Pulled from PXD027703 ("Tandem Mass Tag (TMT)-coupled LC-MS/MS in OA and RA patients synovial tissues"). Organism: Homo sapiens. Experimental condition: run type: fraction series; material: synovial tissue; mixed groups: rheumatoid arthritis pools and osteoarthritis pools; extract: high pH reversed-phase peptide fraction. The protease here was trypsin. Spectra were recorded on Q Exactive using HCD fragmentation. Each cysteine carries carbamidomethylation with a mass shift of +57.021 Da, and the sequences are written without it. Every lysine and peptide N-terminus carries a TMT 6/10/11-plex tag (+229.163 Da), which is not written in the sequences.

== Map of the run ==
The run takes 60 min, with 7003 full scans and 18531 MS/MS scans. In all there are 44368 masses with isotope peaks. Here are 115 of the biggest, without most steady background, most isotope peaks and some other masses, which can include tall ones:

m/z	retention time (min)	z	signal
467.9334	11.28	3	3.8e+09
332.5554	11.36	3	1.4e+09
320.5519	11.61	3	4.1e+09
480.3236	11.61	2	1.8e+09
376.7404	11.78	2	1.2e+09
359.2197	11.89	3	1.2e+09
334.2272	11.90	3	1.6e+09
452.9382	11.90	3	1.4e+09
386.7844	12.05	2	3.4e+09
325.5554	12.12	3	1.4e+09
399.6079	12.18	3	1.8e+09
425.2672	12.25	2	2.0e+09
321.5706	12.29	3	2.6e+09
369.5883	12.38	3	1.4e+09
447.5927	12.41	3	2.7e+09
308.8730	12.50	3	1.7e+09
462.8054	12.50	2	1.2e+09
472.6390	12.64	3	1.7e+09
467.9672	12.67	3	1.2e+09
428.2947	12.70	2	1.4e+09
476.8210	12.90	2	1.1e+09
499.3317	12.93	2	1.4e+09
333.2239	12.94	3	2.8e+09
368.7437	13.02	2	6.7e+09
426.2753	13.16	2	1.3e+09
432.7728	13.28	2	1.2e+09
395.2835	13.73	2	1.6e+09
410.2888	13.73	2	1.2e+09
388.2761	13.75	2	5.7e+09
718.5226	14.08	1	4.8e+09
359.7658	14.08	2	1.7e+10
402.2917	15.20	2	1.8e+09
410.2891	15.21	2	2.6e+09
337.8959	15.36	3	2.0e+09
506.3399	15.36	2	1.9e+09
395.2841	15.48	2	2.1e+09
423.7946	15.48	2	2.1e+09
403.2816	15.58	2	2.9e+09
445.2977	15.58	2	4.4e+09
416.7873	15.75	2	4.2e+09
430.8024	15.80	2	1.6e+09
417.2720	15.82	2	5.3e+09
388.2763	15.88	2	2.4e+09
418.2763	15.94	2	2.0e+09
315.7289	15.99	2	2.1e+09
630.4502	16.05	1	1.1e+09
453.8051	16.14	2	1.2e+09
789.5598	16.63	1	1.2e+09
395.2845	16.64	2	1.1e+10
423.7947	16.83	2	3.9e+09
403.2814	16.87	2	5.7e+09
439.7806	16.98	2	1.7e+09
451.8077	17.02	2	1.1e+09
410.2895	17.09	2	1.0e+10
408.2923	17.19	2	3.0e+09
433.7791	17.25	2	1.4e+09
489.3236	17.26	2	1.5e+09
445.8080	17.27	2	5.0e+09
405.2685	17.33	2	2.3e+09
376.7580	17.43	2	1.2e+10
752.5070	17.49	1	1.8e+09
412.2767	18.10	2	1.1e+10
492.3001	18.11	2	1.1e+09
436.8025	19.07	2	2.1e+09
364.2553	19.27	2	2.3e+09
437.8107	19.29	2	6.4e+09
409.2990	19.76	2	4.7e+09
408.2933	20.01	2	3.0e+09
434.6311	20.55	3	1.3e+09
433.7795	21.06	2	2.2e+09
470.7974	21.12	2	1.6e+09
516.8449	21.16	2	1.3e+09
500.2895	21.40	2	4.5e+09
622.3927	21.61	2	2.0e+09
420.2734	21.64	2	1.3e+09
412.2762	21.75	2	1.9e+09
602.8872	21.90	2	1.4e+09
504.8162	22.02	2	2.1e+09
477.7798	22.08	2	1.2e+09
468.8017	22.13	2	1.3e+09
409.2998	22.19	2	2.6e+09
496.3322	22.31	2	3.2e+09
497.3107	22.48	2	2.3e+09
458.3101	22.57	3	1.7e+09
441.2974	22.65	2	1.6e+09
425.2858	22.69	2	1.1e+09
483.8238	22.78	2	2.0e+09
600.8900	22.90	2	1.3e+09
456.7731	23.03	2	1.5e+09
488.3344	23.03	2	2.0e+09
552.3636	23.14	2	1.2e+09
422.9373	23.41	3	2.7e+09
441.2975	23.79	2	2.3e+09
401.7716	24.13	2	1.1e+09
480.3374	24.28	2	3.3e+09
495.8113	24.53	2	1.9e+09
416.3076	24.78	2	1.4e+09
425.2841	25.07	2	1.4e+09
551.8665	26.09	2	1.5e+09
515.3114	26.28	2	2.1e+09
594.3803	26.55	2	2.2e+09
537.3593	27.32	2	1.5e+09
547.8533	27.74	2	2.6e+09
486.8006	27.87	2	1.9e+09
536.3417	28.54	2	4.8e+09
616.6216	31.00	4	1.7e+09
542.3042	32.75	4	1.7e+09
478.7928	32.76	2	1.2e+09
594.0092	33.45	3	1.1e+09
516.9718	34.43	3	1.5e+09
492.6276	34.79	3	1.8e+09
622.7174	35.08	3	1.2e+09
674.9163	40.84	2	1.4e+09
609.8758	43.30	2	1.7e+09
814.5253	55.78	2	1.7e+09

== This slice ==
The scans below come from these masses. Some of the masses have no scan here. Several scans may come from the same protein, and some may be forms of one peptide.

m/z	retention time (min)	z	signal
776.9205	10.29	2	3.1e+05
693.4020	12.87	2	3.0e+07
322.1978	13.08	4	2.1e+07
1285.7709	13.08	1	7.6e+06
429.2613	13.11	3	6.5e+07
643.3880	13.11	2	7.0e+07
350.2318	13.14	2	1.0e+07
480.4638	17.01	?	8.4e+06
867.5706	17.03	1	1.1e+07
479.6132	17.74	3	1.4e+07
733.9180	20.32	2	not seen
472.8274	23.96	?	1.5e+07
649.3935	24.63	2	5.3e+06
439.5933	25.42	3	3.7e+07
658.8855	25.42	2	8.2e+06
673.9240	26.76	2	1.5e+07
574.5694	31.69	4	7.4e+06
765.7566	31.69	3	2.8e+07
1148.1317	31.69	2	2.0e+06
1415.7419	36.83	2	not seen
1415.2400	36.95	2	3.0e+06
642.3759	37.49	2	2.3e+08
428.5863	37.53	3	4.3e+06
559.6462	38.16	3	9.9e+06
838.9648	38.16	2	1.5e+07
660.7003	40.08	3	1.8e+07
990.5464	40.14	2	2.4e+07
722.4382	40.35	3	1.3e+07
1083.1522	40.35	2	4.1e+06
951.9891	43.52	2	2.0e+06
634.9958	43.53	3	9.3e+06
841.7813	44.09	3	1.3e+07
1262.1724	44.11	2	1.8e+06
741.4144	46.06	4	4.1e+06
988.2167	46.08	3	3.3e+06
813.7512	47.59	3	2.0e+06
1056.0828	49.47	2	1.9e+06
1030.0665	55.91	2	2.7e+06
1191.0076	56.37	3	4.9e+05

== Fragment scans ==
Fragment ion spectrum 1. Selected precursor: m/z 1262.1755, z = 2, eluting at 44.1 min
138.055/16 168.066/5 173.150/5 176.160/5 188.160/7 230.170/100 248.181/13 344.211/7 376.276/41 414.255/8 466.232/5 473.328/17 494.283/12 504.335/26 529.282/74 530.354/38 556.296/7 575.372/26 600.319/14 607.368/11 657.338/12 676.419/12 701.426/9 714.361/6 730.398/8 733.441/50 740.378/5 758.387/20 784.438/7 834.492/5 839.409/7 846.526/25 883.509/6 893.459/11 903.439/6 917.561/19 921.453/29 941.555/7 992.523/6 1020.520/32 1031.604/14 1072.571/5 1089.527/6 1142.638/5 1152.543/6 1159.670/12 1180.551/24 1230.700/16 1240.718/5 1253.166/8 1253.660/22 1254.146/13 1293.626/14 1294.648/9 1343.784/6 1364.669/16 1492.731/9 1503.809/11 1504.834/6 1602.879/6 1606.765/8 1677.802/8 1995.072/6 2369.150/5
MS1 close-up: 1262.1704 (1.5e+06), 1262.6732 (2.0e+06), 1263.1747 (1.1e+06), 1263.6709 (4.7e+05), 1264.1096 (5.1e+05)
Call: PSDAGTYVCLAQNALGTAQK (0.99)
Annotation: 376.28 y1, 504.34 y2, 575.37 y3, 676.42 y4, 733.44 y5, 846.53 y6, 917.56 y7, 1031.60 y8, 1159.67 y9, 1230.70 y10, 1343.78 y11, 1503.81 y12, 1602.88 y13, 414.26 b2, 529.28 b3, 600.32 b4, 657.34 b5, 758.39 b6, 921.45 b7, 1020.52 b8, 1180.55 b9, 1293.63 b10, 1364.67 b11, 1492.73 b12, 1606.77 b13, 1677.80 b14, 1142.64 y9-NH3, 740.38 b6-H2O, 903.44 b7-H2O, 730.40 a6, 893.46 a7, 992.52 a8, 1253.17 precursor-H2O 2+, 1253.66 precursor-NH3 2+, 230.17 intact tag

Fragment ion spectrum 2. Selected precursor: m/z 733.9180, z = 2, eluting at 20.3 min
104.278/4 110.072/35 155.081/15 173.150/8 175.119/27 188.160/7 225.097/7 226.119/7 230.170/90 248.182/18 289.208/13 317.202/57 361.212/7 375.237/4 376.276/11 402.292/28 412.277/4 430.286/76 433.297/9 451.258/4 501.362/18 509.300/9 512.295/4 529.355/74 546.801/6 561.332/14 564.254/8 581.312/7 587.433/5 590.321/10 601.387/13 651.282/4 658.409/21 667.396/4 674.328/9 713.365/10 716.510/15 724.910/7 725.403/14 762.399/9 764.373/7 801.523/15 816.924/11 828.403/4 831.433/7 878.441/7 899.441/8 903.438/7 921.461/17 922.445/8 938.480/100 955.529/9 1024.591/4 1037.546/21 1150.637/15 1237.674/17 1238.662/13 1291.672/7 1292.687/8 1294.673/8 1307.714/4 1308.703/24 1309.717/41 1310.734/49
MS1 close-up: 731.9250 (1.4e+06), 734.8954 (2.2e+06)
Call: SIVPQGGSHSLR (0.99)
Annotation: 175.12 y1, 375.24 y3, 512.30 y4, 713.37 y7, 938.48 y9, 1037.55 y10, 1150.64 y11, 317.20 b1, 430.29 b2, 529.36 b3, 955.53 b8, 546.80 b9 2+, 590.32 b10 2+, 581.31 y5-H2O, 921.46 y9-NH3, 412.28 b2-H2O, 289.21 a1, 402.29 a2, 501.36 a3, 724.91 precursor-H2O 2+, 725.40 precursor-NH3 2+, 225.10 internal SH, 226.12 internal PQ, 564.25 internal PQGGSH, 110.07 imm(H), 230.17 intact tag

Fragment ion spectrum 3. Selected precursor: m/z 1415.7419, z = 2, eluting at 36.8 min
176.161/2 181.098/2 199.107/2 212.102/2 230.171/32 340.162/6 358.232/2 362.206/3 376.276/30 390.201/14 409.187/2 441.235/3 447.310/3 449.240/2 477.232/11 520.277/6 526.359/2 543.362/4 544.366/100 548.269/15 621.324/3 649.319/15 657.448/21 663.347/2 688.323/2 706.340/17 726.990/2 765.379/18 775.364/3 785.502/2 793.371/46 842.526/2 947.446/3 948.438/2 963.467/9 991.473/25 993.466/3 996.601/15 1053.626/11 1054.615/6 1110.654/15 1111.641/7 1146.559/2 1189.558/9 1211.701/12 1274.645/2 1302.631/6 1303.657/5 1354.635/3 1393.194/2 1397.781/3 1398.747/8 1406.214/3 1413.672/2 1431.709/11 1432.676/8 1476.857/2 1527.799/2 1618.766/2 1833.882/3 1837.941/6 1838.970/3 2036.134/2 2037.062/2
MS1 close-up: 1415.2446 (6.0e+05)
Call: CSATGSPTPTLEWTGGPGGQLPAK as its M+2 isotope (0.99)
Annotation: 376.28 y1, 447.31 y2, 544.37 y3, 657.45 y4, 785.50 y5, 842.53 y6, 996.60 y8, 1053.63 y9, 1110.65 y10, 1211.70 y11, 1397.78 y12, 2036.13 y18, 390.20 b1, 477.23 b2, 548.27 b3, 649.32 b4, 706.34 b5, 793.37 b6, 991.47 b8, 1189.56 b10, 1431.71 b12, 526.36 y3-H2O, 688.32 b5-H2O, 775.36 b6-H2O, 1413.67 b12-H2O, 362.21 a1, 449.24 a2, 520.28 a3, 621.32 a4, 765.38 a6, 1406.21 precursor-NH3 2+, 181.10 internal PT-H2O, 199.11 internal PT, 212.10 internal GGP, 340.16 internal PGGQ, 441.24 internal PTLE, 230.17 intact tag

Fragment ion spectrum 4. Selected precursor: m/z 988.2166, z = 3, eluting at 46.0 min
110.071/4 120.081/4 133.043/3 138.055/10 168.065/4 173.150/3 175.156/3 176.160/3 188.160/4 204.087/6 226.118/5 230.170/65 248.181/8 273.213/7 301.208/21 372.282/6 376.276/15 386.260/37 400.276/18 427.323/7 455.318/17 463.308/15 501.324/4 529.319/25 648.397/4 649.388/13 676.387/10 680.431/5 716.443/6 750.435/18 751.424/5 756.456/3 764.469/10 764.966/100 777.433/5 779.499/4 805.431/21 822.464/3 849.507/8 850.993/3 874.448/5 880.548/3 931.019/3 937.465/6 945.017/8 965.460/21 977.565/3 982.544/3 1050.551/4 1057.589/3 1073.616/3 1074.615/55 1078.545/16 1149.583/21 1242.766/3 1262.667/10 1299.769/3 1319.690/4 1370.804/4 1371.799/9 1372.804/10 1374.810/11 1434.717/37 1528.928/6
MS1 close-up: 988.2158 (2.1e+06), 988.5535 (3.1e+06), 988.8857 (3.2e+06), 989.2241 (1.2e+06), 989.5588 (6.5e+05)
Call: AVEFECLALGDPKPQVTWSK (0.99)
Annotation: 376.28 y1, 463.31 y2, 649.39 y3, 750.44 y4, 849.51 y5, 977.57 y6, 1074.62 y7, 716.44 y8 2+, 1528.93 y9, 764.97 y9 2+, 850.99 y11 2+, 301.21 b1, 400.28 b2, 529.32 b3, 676.39 b4, 805.43 b5, 965.46 b6, 1078.55 b7, 1149.58 b8, 1262.67 b9, 1319.69 b10, 1434.72 b11, 945.02 b13 2+, 756.46 y9-NH3 2+, 273.21 a1, 372.28 a2, 501.32 a3, 648.40 a4, 777.43 a5, 937.47 a6, 1050.55 a7, 982.54 precursor-NH3 3+, 226.12 internal PQ, 427.32 internal PK-CO, 455.32 internal PK, 680.43 internal PKPQ, 779.50 internal PKPQV, 880.55 internal PKPQVT, 120.08 imm(F), 133.04 imm(C(cam)), 230.17 intact tag

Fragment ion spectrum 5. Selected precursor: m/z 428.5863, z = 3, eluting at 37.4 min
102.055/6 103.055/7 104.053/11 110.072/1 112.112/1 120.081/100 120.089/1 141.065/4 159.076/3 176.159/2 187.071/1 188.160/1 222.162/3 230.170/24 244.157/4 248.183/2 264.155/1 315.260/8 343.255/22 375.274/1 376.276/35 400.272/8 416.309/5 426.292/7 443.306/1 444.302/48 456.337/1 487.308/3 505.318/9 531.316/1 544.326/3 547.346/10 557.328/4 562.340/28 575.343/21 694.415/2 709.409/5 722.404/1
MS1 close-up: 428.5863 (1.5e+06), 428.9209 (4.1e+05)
Call: LTMFGEK (0.99)
Annotation: 376.28 y1, 505.32 y2, 562.34 y3, 709.41 y4, 343.26 b1, 444.30 b2, 575.34 b3, 722.40 b4, 487.31 y2-H2O, 244.16 y2-H2O 2+, 544.33 y3-H2O, 426.29 b2-H2O, 557.33 b3-H2O, 315.26 a1, 416.31 a2, 547.35 a3, 694.42 a4, 159.08 internal GE-CO, 187.07 internal GE, 102.06 imm(E), 104.05 imm(M), 120.08 imm(F), 230.17 intact tag

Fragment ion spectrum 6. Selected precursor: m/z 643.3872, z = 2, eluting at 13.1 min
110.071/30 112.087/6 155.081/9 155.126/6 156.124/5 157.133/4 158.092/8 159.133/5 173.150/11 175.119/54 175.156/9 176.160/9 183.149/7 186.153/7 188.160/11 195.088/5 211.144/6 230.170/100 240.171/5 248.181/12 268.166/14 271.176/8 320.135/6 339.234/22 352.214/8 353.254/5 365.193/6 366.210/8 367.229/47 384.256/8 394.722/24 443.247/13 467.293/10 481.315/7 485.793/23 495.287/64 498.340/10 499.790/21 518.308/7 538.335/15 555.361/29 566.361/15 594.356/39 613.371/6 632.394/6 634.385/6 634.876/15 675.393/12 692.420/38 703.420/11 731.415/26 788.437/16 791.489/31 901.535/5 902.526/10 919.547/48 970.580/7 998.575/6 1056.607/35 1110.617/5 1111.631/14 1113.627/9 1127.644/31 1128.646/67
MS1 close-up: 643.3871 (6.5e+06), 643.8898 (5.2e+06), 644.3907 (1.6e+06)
Call: HQVHGPLLR (0.99)
Annotation: 175.12 y1, 498.34 y4, 555.36 y5, 692.42 y6, 791.49 y7, 919.55 y8, 367.23 b1, 495.29 b2, 594.36 b3, 731.42 b4, 366.21 b4 2+, 788.44 b5, 394.72 b5 2+, 443.25 b6 2+, 998.58 b7, 499.79 b7 2+, 158.09 y1-NH3, 271.18 y2-NH3, 384.26 y3-NH3, 481.32 y4-NH3, 538.34 y5-NH3, 675.39 y6-NH3, 902.53 y8-NH3, 339.23 a1, 467.29 a2, 566.36 a3, 703.42 a4, 970.58 a7, 634.39 precursor-H2O 2+, 634.88 precursor-NH3 2+, 155.08 internal GP, 183.15 internal PL-CO, 195.09 internal HG, 211.14 internal PL, 268.17 internal GPL, 365.19 internal QVH, 110.07 imm(H), 112.09 imm(R-NH3), 230.17 intact tag

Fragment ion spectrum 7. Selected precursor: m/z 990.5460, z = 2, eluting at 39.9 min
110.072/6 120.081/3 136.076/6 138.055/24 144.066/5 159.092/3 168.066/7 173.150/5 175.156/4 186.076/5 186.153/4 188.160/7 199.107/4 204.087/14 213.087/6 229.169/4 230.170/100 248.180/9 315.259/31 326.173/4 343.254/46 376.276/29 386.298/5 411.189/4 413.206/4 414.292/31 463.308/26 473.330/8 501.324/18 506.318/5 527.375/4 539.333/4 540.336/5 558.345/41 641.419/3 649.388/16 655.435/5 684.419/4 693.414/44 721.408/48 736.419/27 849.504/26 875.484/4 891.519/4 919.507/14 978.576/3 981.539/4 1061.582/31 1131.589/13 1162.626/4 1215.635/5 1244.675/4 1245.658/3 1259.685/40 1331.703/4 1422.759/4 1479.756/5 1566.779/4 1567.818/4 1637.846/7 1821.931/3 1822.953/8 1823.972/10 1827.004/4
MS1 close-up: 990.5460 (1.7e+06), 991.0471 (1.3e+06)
Call: IASGYPTPDISWSK (0.99)
Annotation: 376.28 y1, 463.31 y2, 649.39 y3, 736.42 y4, 849.50 y5, 1061.58 y7, 1162.63 y8, 1259.69 y9, 1422.76 y10, 1479.76 y11, 1637.85 y13, 343.25 b1, 414.29 b2, 501.32 b3, 558.35 b4, 721.41 b5, 919.51 b7, 1131.59 b9, 1244.68 b10, 1331.70 b11, 540.34 b4-H2O, 315.26 a1, 386.30 a2, 473.33 a3, 693.41 a5, 891.52 a7, 981.54 precursor-H2O 2+, 199.11 internal PT, 213.09 internal PD, 326.17 internal PDI, 411.19 internal PTPD, 413.21 internal PDIS, 136.08 imm(Y), 159.09 imm(W), 230.17 intact tag

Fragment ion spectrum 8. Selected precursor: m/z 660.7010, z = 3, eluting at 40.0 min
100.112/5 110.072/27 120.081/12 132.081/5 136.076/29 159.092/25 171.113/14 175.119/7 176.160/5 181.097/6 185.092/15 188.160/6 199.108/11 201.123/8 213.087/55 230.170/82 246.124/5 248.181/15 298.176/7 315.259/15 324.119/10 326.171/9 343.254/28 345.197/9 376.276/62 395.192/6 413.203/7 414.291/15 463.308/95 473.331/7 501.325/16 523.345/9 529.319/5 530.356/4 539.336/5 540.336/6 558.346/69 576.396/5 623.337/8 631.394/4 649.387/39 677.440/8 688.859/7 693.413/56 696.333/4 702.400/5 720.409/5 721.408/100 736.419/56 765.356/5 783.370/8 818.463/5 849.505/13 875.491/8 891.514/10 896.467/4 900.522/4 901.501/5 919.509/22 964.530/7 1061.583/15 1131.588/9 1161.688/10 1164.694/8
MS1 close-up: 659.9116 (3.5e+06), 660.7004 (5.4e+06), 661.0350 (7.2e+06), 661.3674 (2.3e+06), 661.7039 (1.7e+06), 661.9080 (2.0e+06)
Same neutral mass as scan 7, in a different charge state and at about the same time. The peaks in common include scan 7's b7, b9, y1, y2, y3, y4, y5 and y7.
Call: IASGYPTPDISWSK (0.99)
Annotation: 376.28 y1, 463.31 y2, 649.39 y3, 736.42 y4, 849.51 y5, 964.53 y6, 1061.58 y7, 343.25 b1, 414.29 b2, 501.33 b3, 558.35 b4, 721.41 b5, 818.46 b6, 919.51 b7, 1131.59 b9, 540.34 b4-H2O, 901.50 b7-H2O, 315.26 a1, 473.33 a3, 693.41 a5, 891.51 a7, 171.11 internal PT-CO, 181.10 internal PT-H2O, 185.09 internal PD-CO, 199.11 internal PT, 201.12 internal IS, 213.09 internal PD, 326.17 internal PDI, 413.20 internal PDIS, 136.08 imm(Y), 159.09 imm(W), 230.17 intact tag

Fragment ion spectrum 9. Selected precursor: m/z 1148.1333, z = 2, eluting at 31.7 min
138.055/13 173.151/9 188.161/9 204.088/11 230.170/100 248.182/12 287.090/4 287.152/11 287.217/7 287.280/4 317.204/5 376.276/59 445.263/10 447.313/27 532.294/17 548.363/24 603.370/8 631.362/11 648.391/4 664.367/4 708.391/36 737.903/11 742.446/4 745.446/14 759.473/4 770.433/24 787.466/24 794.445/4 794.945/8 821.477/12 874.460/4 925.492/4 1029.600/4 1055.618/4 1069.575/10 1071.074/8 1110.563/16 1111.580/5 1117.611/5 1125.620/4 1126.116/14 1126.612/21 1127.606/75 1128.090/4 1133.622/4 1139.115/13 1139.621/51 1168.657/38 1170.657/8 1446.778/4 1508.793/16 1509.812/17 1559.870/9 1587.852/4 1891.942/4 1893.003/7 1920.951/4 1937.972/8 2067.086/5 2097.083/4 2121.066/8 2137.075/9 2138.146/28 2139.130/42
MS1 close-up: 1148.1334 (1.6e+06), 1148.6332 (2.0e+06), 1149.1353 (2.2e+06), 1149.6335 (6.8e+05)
Call: SQSVRPGADVTFICTAK (0.99)
Annotation: 376.28 y1, 447.31 y2, 548.36 y3, 708.39 y4, 821.48 y5, 1069.58 y7, 1168.66 y8, 1508.79 y12, 317.20 b1, 445.26 b2, 532.29 b3, 631.36 b4, 787.47 b5, 1127.61 b9, 664.37 b11 2+, 737.90 b12 2+, 1587.85 b13, 794.45 b13 2+, 874.46 b14 2+, 770.43 b5-NH3, 1110.56 b9-NH3, 603.37 a4, 759.47 a5, 1559.87 a13, 1139.12 precursor-H2O 2+, 1139.62 precursor-NH3 2+, 230.17 intact tag

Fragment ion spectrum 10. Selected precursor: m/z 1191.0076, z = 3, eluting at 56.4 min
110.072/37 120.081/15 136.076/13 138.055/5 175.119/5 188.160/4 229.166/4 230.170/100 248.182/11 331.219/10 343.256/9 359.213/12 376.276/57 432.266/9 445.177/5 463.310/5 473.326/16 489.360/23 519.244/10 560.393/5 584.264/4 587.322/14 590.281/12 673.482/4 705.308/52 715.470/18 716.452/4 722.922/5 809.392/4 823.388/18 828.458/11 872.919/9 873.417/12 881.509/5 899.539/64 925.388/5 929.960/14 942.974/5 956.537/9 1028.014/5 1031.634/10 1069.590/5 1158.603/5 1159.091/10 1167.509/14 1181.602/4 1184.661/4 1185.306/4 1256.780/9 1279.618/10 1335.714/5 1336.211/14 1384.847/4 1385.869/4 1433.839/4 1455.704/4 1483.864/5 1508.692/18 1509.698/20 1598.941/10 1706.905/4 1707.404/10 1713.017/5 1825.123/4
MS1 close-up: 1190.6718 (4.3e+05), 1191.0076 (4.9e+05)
Call: ECAN[Deamidated]GYLELLDHVLLTLQKPSPELK as its M+2 isotope (0.90)
Annotation: 376.28 y1, 489.36 y2, 899.54 y6, 1256.78 y7, 1384.85 y8, 1825.12 y12, 359.21 b1, 519.24 b2, 590.28 b3, 705.31 b4, 925.39 b6, 1167.51 b8, 1508.69 b11, 823.39 b12 2+, 872.92 b13 2+, 1335.71 b19 2+, 1028.01 b16-NH3 2+, 331.22 a1, 1184.66 precursor-NH3 3+, 110.07 imm(H), 136.08 imm(Y), 230.17 intact tag, 873.42 b13 2+ iso1, 1336.21 b19 2+ iso1, 1509.70 b11 iso1

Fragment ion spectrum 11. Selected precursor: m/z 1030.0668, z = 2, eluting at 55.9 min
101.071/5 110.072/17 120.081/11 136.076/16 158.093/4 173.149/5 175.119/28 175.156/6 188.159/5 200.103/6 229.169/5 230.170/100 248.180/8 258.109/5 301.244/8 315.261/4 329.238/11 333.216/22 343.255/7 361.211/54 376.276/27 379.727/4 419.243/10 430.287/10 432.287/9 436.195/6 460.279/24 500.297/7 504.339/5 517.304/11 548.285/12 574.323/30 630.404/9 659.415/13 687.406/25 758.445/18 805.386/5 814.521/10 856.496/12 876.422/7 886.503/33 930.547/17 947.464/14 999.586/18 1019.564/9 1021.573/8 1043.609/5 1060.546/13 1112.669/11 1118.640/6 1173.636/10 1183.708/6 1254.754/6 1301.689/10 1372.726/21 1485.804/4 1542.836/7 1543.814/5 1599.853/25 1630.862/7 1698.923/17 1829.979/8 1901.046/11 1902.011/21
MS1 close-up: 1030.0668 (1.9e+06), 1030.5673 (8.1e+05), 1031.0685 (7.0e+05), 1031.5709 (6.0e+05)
Call: MVGGIAQIIAAQEEMLR (0.99)
Annotation: 175.12 y1, 419.24 y3, 548.29 y4, 805.39 y6, 876.42 y7, 947.46 y8, 1060.55 y9, 1173.64 y10, 1301.69 y11, 1372.73 y12, 1485.80 y13, 1542.84 y14, 1599.85 y15, 1698.92 y16, 361.21 b1, 460.28 b2, 517.30 b3, 574.32 b4, 687.41 b5, 758.45 b6, 886.50 b7, 999.59 b8, 1112.67 b9, 1183.71 b10, 1254.75 b11, 158.09 y1-NH3, 333.22 a1, 432.29 a2, 659.42 a5, 200.10 internal AQ, 258.11 internal QE, 101.07 imm(Q), 230.17 intact tag

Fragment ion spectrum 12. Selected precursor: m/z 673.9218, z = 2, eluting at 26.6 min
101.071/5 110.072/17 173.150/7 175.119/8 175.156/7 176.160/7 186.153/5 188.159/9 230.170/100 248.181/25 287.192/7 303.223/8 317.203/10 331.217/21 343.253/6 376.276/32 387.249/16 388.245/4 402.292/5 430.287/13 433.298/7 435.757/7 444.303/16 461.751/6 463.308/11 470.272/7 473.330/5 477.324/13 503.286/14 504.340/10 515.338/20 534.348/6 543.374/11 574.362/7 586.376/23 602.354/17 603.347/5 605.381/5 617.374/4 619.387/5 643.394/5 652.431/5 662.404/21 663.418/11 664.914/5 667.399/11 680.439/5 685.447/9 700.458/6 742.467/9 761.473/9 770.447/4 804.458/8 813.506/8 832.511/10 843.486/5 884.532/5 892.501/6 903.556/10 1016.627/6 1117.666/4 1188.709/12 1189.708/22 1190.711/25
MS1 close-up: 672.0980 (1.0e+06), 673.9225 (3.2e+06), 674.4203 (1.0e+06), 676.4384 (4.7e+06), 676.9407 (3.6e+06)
Call: TLAAVGAASK (0.99)
Annotation: 376.28 y1, 463.31 y2, 534.35 y3, 605.38 y4, 662.40 y5, 761.47 y6, 832.51 y7, 903.56 y8, 1016.63 y9, 331.22 b1, 444.30 b2, 515.34 b3, 586.38 b4, 685.45 b5, 742.47 b6, 813.51 b7, 884.53 b8, 303.22 a1, 664.91 precursor-H2O 2+, 230.17 intact tag

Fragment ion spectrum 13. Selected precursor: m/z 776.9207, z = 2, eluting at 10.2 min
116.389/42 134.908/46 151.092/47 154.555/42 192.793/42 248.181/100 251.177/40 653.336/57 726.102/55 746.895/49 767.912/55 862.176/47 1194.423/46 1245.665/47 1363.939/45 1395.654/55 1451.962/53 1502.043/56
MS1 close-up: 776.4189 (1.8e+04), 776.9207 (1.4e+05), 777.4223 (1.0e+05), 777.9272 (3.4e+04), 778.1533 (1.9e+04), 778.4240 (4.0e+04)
Call: unassigned

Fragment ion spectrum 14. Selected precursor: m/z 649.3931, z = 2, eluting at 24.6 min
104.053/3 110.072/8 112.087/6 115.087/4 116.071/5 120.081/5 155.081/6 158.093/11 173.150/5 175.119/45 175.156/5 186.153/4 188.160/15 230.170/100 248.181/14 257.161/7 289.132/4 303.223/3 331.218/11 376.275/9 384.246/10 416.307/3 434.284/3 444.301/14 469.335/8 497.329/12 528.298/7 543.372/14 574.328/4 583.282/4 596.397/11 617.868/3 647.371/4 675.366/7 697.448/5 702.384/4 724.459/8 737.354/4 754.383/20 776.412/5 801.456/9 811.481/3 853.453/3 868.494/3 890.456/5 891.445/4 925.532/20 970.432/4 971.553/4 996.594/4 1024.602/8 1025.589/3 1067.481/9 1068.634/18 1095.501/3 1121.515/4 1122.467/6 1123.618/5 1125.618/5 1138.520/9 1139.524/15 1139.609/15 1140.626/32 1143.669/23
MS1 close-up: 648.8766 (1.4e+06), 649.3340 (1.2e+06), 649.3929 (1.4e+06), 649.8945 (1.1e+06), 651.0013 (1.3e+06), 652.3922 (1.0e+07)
Call: PGIVQSGGVVR (0.99)
Annotation: 175.12 y1, 574.33 y6, 702.38 y7, 801.46 y8, 971.55 y10, 384.25 b2, 497.33 b3, 596.40 b4, 724.46 b5, 811.48 b6, 868.49 b7, 925.53 b8, 1024.60 b9, 158.09 y1-NH3, 257.16 y2-NH3, 469.34 a3, 112.09 imm(R-NH3), 230.17 intact tag

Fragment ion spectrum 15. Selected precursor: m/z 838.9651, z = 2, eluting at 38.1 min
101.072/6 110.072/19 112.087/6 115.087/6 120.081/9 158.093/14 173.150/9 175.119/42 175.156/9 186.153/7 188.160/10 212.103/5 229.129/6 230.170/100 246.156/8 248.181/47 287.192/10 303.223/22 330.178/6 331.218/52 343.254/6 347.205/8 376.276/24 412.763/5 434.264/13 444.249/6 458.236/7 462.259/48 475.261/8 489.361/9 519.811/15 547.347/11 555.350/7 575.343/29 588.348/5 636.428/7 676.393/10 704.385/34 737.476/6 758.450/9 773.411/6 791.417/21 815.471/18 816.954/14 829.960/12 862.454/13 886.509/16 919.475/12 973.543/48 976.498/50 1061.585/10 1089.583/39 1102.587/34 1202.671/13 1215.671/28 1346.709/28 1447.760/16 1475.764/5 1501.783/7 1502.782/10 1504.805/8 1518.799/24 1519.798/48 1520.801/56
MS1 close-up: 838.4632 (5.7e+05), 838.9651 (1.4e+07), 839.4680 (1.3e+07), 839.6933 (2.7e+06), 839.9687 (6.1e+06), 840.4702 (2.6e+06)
Call: TMLESAGGLIQTAR (0.99)
Annotation: 175.12 y1, 246.16 y2, 347.21 y3, 475.26 y4, 588.35 y5, 758.45 y7, 815.47 y8, 886.51 y9, 973.54 y10, 1102.59 y11, 1215.67 y12, 1346.71 y13, 331.22 b1, 462.26 b2, 575.34 b3, 704.39 b4, 791.42 b5, 862.45 b6, 919.48 b7, 976.50 b8, 1089.58 b9, 1202.67 b10, 158.09 y1-NH3, 229.13 y2-NH3, 330.18 y3-NH3, 458.24 y4-NH3, 444.25 b2-H2O, 773.41 b5-H2O, 303.22 a1, 434.26 a2, 547.35 a3, 676.39 a4, 1061.59 a9, 829.96 precursor-H2O 2+, 101.07 imm(Q), 112.09 imm(R-NH3), 230.17 intact tag

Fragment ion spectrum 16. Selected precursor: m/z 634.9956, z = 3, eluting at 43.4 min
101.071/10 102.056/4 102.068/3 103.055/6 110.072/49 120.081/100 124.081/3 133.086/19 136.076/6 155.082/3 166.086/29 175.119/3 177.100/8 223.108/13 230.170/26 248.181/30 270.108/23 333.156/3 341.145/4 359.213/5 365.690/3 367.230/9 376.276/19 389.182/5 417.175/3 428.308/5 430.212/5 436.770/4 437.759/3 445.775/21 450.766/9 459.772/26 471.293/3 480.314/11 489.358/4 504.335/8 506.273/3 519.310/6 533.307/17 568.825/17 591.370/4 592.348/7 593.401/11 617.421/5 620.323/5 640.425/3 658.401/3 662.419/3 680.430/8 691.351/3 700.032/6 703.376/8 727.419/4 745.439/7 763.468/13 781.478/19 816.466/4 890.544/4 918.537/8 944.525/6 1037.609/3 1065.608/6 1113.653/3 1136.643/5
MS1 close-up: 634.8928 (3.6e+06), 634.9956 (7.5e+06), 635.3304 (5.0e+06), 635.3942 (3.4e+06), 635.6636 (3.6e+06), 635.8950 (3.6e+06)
Call: HLISTHFAPGDFQGF (0.99)
Annotation: 166.09 y1, 223.11 y2, 367.23 b1, 480.31 b2, 593.40 b3, 680.43 b4, 781.48 b5, 918.54 b6, 459.77 b6 2+, 1065.61 b7, 533.31 b7 2+, 1136.64 b8, 568.83 b8 2+, 703.38 b11 2+, 333.16 y3-H2O, 662.42 b4-H2O, 763.47 b5-H2O, 450.77 b6-H2O 2+, 890.54 a6, 1037.61 a7, 155.08 internal PG, 270.11 internal PGD, 341.15 internal APGD, 417.18 internal PGDF, 101.07 imm(Q), 110.07 imm(H), 120.08 imm(F), 230.17 intact tag

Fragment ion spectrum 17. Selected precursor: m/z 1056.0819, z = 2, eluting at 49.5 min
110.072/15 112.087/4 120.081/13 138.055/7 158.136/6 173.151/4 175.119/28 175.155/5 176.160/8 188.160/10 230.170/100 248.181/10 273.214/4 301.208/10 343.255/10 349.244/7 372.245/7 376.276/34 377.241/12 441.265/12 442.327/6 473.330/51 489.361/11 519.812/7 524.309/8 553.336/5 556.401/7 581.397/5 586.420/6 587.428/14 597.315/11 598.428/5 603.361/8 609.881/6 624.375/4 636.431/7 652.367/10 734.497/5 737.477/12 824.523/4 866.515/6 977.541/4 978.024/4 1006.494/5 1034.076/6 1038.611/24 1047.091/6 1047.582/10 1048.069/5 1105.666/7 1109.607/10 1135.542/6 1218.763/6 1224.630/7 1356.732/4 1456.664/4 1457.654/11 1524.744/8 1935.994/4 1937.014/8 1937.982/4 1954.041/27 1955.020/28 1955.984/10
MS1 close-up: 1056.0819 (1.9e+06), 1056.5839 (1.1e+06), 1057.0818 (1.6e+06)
Call: KFLEELLTTQCDR (0.99)
Annotation: 175.12 y1, 1006.49 y8, 1135.54 y9, 1524.74 y12, 587.43 b1, 734.50 b2, 1105.67 b5, 1218.76 b6, 609.88 b6 2+, 1047.09 precursor-H2O 2+, 1047.58 precursor-NH3 2+, 112.09 imm(R-NH3), 120.08 imm(F), 230.17 intact tag

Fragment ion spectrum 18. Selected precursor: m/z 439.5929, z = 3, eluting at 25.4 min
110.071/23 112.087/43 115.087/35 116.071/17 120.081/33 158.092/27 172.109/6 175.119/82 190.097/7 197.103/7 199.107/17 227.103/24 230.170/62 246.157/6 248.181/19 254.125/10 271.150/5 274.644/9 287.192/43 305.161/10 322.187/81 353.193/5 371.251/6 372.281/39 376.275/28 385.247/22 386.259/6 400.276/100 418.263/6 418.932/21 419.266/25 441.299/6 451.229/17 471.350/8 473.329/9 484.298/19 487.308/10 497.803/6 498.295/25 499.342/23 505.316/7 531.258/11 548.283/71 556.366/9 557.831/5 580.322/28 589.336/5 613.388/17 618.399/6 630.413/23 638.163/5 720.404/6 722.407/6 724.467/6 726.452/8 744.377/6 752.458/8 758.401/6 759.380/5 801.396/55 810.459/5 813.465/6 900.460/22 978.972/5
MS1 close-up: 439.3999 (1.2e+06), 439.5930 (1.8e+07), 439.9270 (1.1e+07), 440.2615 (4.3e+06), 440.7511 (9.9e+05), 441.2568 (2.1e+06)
Call: GLVGGRPEFR (0.99)
Annotation: 175.12 y1, 322.19 y2, 451.23 y3, 548.28 y4, 274.64 y4 2+, 287.19 b1, 400.28 b2, 499.34 b3, 556.37 b4, 613.39 b5, 385.25 b6 2+, 498.30 b8 2+, 158.09 y1-NH3, 305.16 y2-NH3, 531.26 y4-NH3, 744.38 y6-NH3, 801.40 y7-NH3, 900.46 y8-NH3, 752.46 b6-NH3, 372.28 a2, 471.35 a3, 199.11 internal PE-CO, 227.10 internal PE, 271.15 internal GGR, 112.09 imm(R-NH3), 120.08 imm(F), 230.17 intact tag

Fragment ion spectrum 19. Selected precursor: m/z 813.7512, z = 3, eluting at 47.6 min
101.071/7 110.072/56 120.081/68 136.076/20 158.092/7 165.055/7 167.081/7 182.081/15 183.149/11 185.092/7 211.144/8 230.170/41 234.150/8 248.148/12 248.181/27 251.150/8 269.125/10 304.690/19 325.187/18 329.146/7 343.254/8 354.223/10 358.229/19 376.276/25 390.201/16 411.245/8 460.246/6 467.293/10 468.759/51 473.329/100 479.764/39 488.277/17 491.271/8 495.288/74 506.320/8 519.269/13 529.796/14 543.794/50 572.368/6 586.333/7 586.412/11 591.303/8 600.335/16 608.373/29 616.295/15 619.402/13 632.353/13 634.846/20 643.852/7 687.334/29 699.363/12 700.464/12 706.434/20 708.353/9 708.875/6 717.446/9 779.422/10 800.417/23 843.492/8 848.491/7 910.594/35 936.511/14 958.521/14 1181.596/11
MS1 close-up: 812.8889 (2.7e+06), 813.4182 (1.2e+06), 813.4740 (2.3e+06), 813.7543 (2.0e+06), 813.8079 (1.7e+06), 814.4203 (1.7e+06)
Call: QHIVNDMNPGNLHLFINAY (0.75) / another sequence or form (0.25)
Annotation: 182.08 y1, 358.23 b1, 495.29 b2, 248.15 b2 2+, 608.37 b3, 304.69 b3 2+, 354.22 b4 2+, 411.25 b5 2+, 936.51 b6, 468.76 b6 2+, 1181.60 b8, 591.30 b8 2+, 460.25 b6-NH3 2+, 467.29 a2, 269.13 internal NPG, 329.15 internal VND, 519.27 internal PGNLH, 632.35 internal PGNLHL, 101.07 imm(Q), 110.07 imm(H), 120.08 imm(F), 136.08 imm(Y), 230.17 intact tag

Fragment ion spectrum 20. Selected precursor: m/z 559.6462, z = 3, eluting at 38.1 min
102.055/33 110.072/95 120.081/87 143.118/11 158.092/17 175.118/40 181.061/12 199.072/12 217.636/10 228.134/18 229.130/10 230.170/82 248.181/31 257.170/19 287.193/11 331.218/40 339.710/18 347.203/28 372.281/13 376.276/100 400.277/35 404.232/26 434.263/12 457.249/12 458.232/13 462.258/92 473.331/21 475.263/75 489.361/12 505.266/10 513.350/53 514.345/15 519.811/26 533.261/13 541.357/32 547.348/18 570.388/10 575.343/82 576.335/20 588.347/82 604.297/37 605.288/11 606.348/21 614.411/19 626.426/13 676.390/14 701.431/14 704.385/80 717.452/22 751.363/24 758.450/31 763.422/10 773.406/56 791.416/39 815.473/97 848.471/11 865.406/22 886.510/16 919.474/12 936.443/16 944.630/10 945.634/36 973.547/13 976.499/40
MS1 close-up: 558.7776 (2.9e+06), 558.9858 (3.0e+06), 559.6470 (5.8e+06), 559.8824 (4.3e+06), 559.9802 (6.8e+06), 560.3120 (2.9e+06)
Same neutral mass as scan 15, in a different charge state and at about the same time. The peaks in common include that scan's y1, y3, y4, y5, y7, y8, y9 and y10.
Call: TMLESAGGLIQTAR (0.99)
Annotation: 175.12 y1, 347.20 y3, 475.26 y4, 588.35 y5, 701.43 y6, 758.45 y7, 815.47 y8, 886.51 y9, 973.55 y10, 331.22 b1, 462.26 b2, 575.34 b3, 704.39 b4, 791.42 b5, 919.47 b7, 976.50 b8, 158.09 y1-NH3, 229.13 y2-NH3, 457.25 y4-H2O, 458.23 y4-NH3, 773.41 b5-H2O, 434.26 a2, 547.35 a3, 676.39 a4, 763.42 a5, 228.13 internal GGL, 102.06 imm(E), 230.17 intact tag

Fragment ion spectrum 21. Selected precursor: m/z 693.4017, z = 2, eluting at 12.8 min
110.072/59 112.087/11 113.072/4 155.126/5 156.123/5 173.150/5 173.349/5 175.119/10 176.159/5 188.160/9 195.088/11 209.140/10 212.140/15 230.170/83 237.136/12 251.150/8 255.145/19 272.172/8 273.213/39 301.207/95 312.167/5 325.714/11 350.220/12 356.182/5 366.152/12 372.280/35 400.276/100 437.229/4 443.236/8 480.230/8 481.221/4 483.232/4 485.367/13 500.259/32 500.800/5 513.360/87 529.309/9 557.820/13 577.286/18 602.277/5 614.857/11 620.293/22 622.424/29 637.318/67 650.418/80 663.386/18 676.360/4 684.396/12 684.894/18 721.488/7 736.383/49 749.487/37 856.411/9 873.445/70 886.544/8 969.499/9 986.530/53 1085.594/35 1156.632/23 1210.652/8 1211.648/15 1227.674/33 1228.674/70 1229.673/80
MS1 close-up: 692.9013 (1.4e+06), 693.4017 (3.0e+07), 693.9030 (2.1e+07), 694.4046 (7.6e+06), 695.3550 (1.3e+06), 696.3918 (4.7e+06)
Call: AVLHVHGGGGPR (0.99)
Annotation: 175.12 y1, 272.17 y2, 443.24 y5, 500.26 y6, 637.32 y7, 736.38 y8, 873.45 y9, 437.23 y9 2+, 986.53 y10, 1085.59 y11, 301.21 b1, 400.28 b2, 513.36 b3, 650.42 b4, 749.49 b5, 886.54 b6, 500.80 b8 2+, 529.31 b9 2+, 557.82 b10 2+, 255.15 y2-NH3, 312.17 y3-NH3, 483.23 y6-NH3, 620.29 y7-NH3, 856.41 y9-NH3, 969.50 y10-NH3, 273.21 a1, 372.28 a2, 485.37 a3, 622.42 a4, 721.49 a5, 684.40 precursor-H2O 2+, 684.89 precursor-NH3 2+, 195.09 internal HG, 209.14 internal HV-CO, 237.14 internal HV, 251.15 internal LH, 350.22 internal VLH, 110.07 imm(H), 112.09 imm(R-NH3), 230.17 intact tag

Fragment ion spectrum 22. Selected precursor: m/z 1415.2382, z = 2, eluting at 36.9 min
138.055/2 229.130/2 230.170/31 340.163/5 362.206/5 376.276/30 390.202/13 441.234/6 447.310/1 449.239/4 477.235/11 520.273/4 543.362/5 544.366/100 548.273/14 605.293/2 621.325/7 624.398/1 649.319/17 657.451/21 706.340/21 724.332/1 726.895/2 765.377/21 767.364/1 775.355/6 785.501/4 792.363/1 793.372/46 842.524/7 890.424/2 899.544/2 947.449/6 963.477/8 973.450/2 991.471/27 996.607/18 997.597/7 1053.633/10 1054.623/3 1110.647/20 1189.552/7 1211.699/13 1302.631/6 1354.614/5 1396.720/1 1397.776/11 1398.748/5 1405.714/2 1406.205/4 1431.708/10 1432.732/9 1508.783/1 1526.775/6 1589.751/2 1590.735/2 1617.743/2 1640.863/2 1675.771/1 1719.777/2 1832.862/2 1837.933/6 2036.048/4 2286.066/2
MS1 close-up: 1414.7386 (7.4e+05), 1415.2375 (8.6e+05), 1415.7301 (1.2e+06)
Call: CSATGSPTPTLEWTGGPGGQLPAK as its M+1 isotope (0.99)
Annotation: 376.28 y1, 447.31 y2, 544.37 y3, 657.45 y4, 785.50 y5, 842.52 y6, 899.54 y7, 996.61 y8, 1053.63 y9, 1110.65 y10, 1211.70 y11, 1397.78 y12, 390.20 b1, 477.24 b2, 548.27 b3, 649.32 b4, 706.34 b5, 793.37 b6, 890.42 b7, 991.47 b8, 1431.71 b12, 1832.86 b16, 775.36 b6-H2O, 973.45 b8-H2O, 362.21 a1, 449.24 a2, 520.27 a3, 621.33 a4, 765.38 a6, 963.48 a8, 1405.71 precursor-H2O 2+, 340.16 internal PGGQ, 441.23 internal PTLE, 230.17 intact tag, 1406.21 precursor-H2O 2+ iso1

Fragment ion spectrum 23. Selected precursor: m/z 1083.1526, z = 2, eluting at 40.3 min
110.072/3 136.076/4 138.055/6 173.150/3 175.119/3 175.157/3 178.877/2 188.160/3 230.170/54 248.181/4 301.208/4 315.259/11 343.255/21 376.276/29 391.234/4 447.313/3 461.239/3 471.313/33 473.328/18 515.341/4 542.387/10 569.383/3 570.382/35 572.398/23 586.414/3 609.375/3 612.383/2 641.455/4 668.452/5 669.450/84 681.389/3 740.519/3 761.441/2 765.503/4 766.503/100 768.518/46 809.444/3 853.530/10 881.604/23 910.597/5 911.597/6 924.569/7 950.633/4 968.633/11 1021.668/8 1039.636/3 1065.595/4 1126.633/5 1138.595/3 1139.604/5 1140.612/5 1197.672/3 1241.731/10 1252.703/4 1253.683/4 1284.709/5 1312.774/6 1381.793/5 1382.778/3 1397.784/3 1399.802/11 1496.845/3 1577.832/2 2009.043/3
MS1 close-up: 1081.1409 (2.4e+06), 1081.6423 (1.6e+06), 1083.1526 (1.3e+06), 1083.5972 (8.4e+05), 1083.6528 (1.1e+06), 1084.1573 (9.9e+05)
Call: IQVVVLSASDASPPPVK (0.99)
Annotation: 376.28 y1, 572.40 y3, 766.50 y5, 853.53 y6, 924.57 y7, 1126.63 y9, 1197.67 y10, 1284.71 y11, 1397.78 y12, 343.26 b1, 471.31 b2, 570.38 b3, 669.45 b4, 768.52 b5, 881.60 b6, 968.63 b7, 1241.73 b10, 1312.77 b11, 1399.80 b12, 1496.85 b13, 950.63 b7-H2O, 1021.67 b8-H2O, 1381.79 b12-H2O, 1382.78 b12-NH3, 315.26 a1, 542.39 a3, 641.46 a4, 740.52 a5, 391.23 internal PPPV, 230.17 intact tag

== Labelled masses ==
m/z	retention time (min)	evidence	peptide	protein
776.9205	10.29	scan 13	unassigned	-
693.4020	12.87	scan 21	AVLHVHGGGGPR	HSPG2
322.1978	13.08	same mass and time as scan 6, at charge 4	HQVHGPLLR	HSPG2
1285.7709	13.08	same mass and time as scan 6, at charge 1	HQVHGPLLR	HSPG2
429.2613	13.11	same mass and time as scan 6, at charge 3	HQVHGPLLR	HSPG2
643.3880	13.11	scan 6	HQVHGPLLR	HSPG2
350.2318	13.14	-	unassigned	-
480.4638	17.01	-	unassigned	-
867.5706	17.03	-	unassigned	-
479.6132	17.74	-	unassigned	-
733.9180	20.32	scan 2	SIVPQGGSHSLR	HSPG2
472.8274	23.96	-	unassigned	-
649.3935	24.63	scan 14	PGIVQSGGVVR	HSPG2
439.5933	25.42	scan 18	GLVGGRPEFR	HSPG2
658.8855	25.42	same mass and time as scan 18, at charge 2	GLVGGRPEFR	HSPG2
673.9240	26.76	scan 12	TLAAVGAASK	TLN1
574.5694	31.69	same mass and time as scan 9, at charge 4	SQSVRPGADVTFICTAK	HSPG2
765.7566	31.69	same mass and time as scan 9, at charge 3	SQSVRPGADVTFICTAK	HSPG2
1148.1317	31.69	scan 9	SQSVRPGADVTFICTAK	HSPG2
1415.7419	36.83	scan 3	CSATGSPTPTLEWTGGPGGQLPAK as its M+2 isotope	HSPG2
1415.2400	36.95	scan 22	CSATGSPTPTLEWTGGPGGQLPAK as its M+1 isotope	HSPG2
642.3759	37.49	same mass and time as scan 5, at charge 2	LTMFGEK	MYL11 (or a close relative)
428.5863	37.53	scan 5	LTMFGEK	MYL11 (or a close relative)
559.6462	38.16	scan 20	TMLESAGGLIQTAR	TLN1
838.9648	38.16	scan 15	TMLESAGGLIQTAR	TLN1
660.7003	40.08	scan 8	IASGYPTPDISWSK	HSPG2
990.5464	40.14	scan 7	IASGYPTPDISWSK	HSPG2
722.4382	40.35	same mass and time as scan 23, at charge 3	IQVVVLSASDASPPPVK	HSPG2
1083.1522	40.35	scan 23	IQVVVLSASDASPPPVK	HSPG2
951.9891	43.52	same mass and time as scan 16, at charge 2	HLISTHFAPGDFQGF	HSPG2
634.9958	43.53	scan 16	HLISTHFAPGDFQGF	HSPG2
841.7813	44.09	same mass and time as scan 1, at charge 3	PSDAGTYVCLAQNALGTAQK	HSPG2
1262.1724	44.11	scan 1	PSDAGTYVCLAQNALGTAQK	HSPG2
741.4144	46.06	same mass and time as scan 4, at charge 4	AVEFECLALGDPKPQVTWSK	HSPG2
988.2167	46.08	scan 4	AVEFECLALGDPKPQVTWSK	HSPG2
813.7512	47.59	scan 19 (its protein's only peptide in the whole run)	QHIVNDMNPGNLHLFINAY (uncertain)	NDRG1, if the peptide is right (rests on one peptide)
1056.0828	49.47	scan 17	KFLEELLTTQCDR	MYL11
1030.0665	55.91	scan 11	MVGGIAQIIAAQEEMLR	TLN1
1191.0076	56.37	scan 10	ECAN[Deamidated]GYLELLDHVLLTLQKPSPELK as its M+2 isotope	TLN1

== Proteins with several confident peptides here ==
- Scans 1, 2, 3, 4, 6, 7, 8, 9, 14, 16, 18, 21, 22 and 23: 12 peptides of Basement membrane-specific heparan sulfate proteoglycan core protein (HSPG2, P98160). These scans cover residues 1342-1356, 1686-1697, 1780-1796, 1887-1910, 1946-1957, 2038-2054, 2871-2879, 3177-3196, 3505-3524, 3531-3541, 3597-3610 and 3727-3736 of its 4391 residues.
- Scans 5 and 17: 2 peptides of Myosin regulatory light chain 11 (MYL11, Q96A32). These scans cover residues 84-90 and 118-130 of its 169 residues. 1 of the peptides could also come from a close relative.
- Scans 10, 11, 12, 15 and 20: 4 peptides of Talin-1 (TLN1, Q9Y490). These scans cover residues 1605-1618, 1742-1751, 2242-2266 and 2494-2510 of its 2541 residues.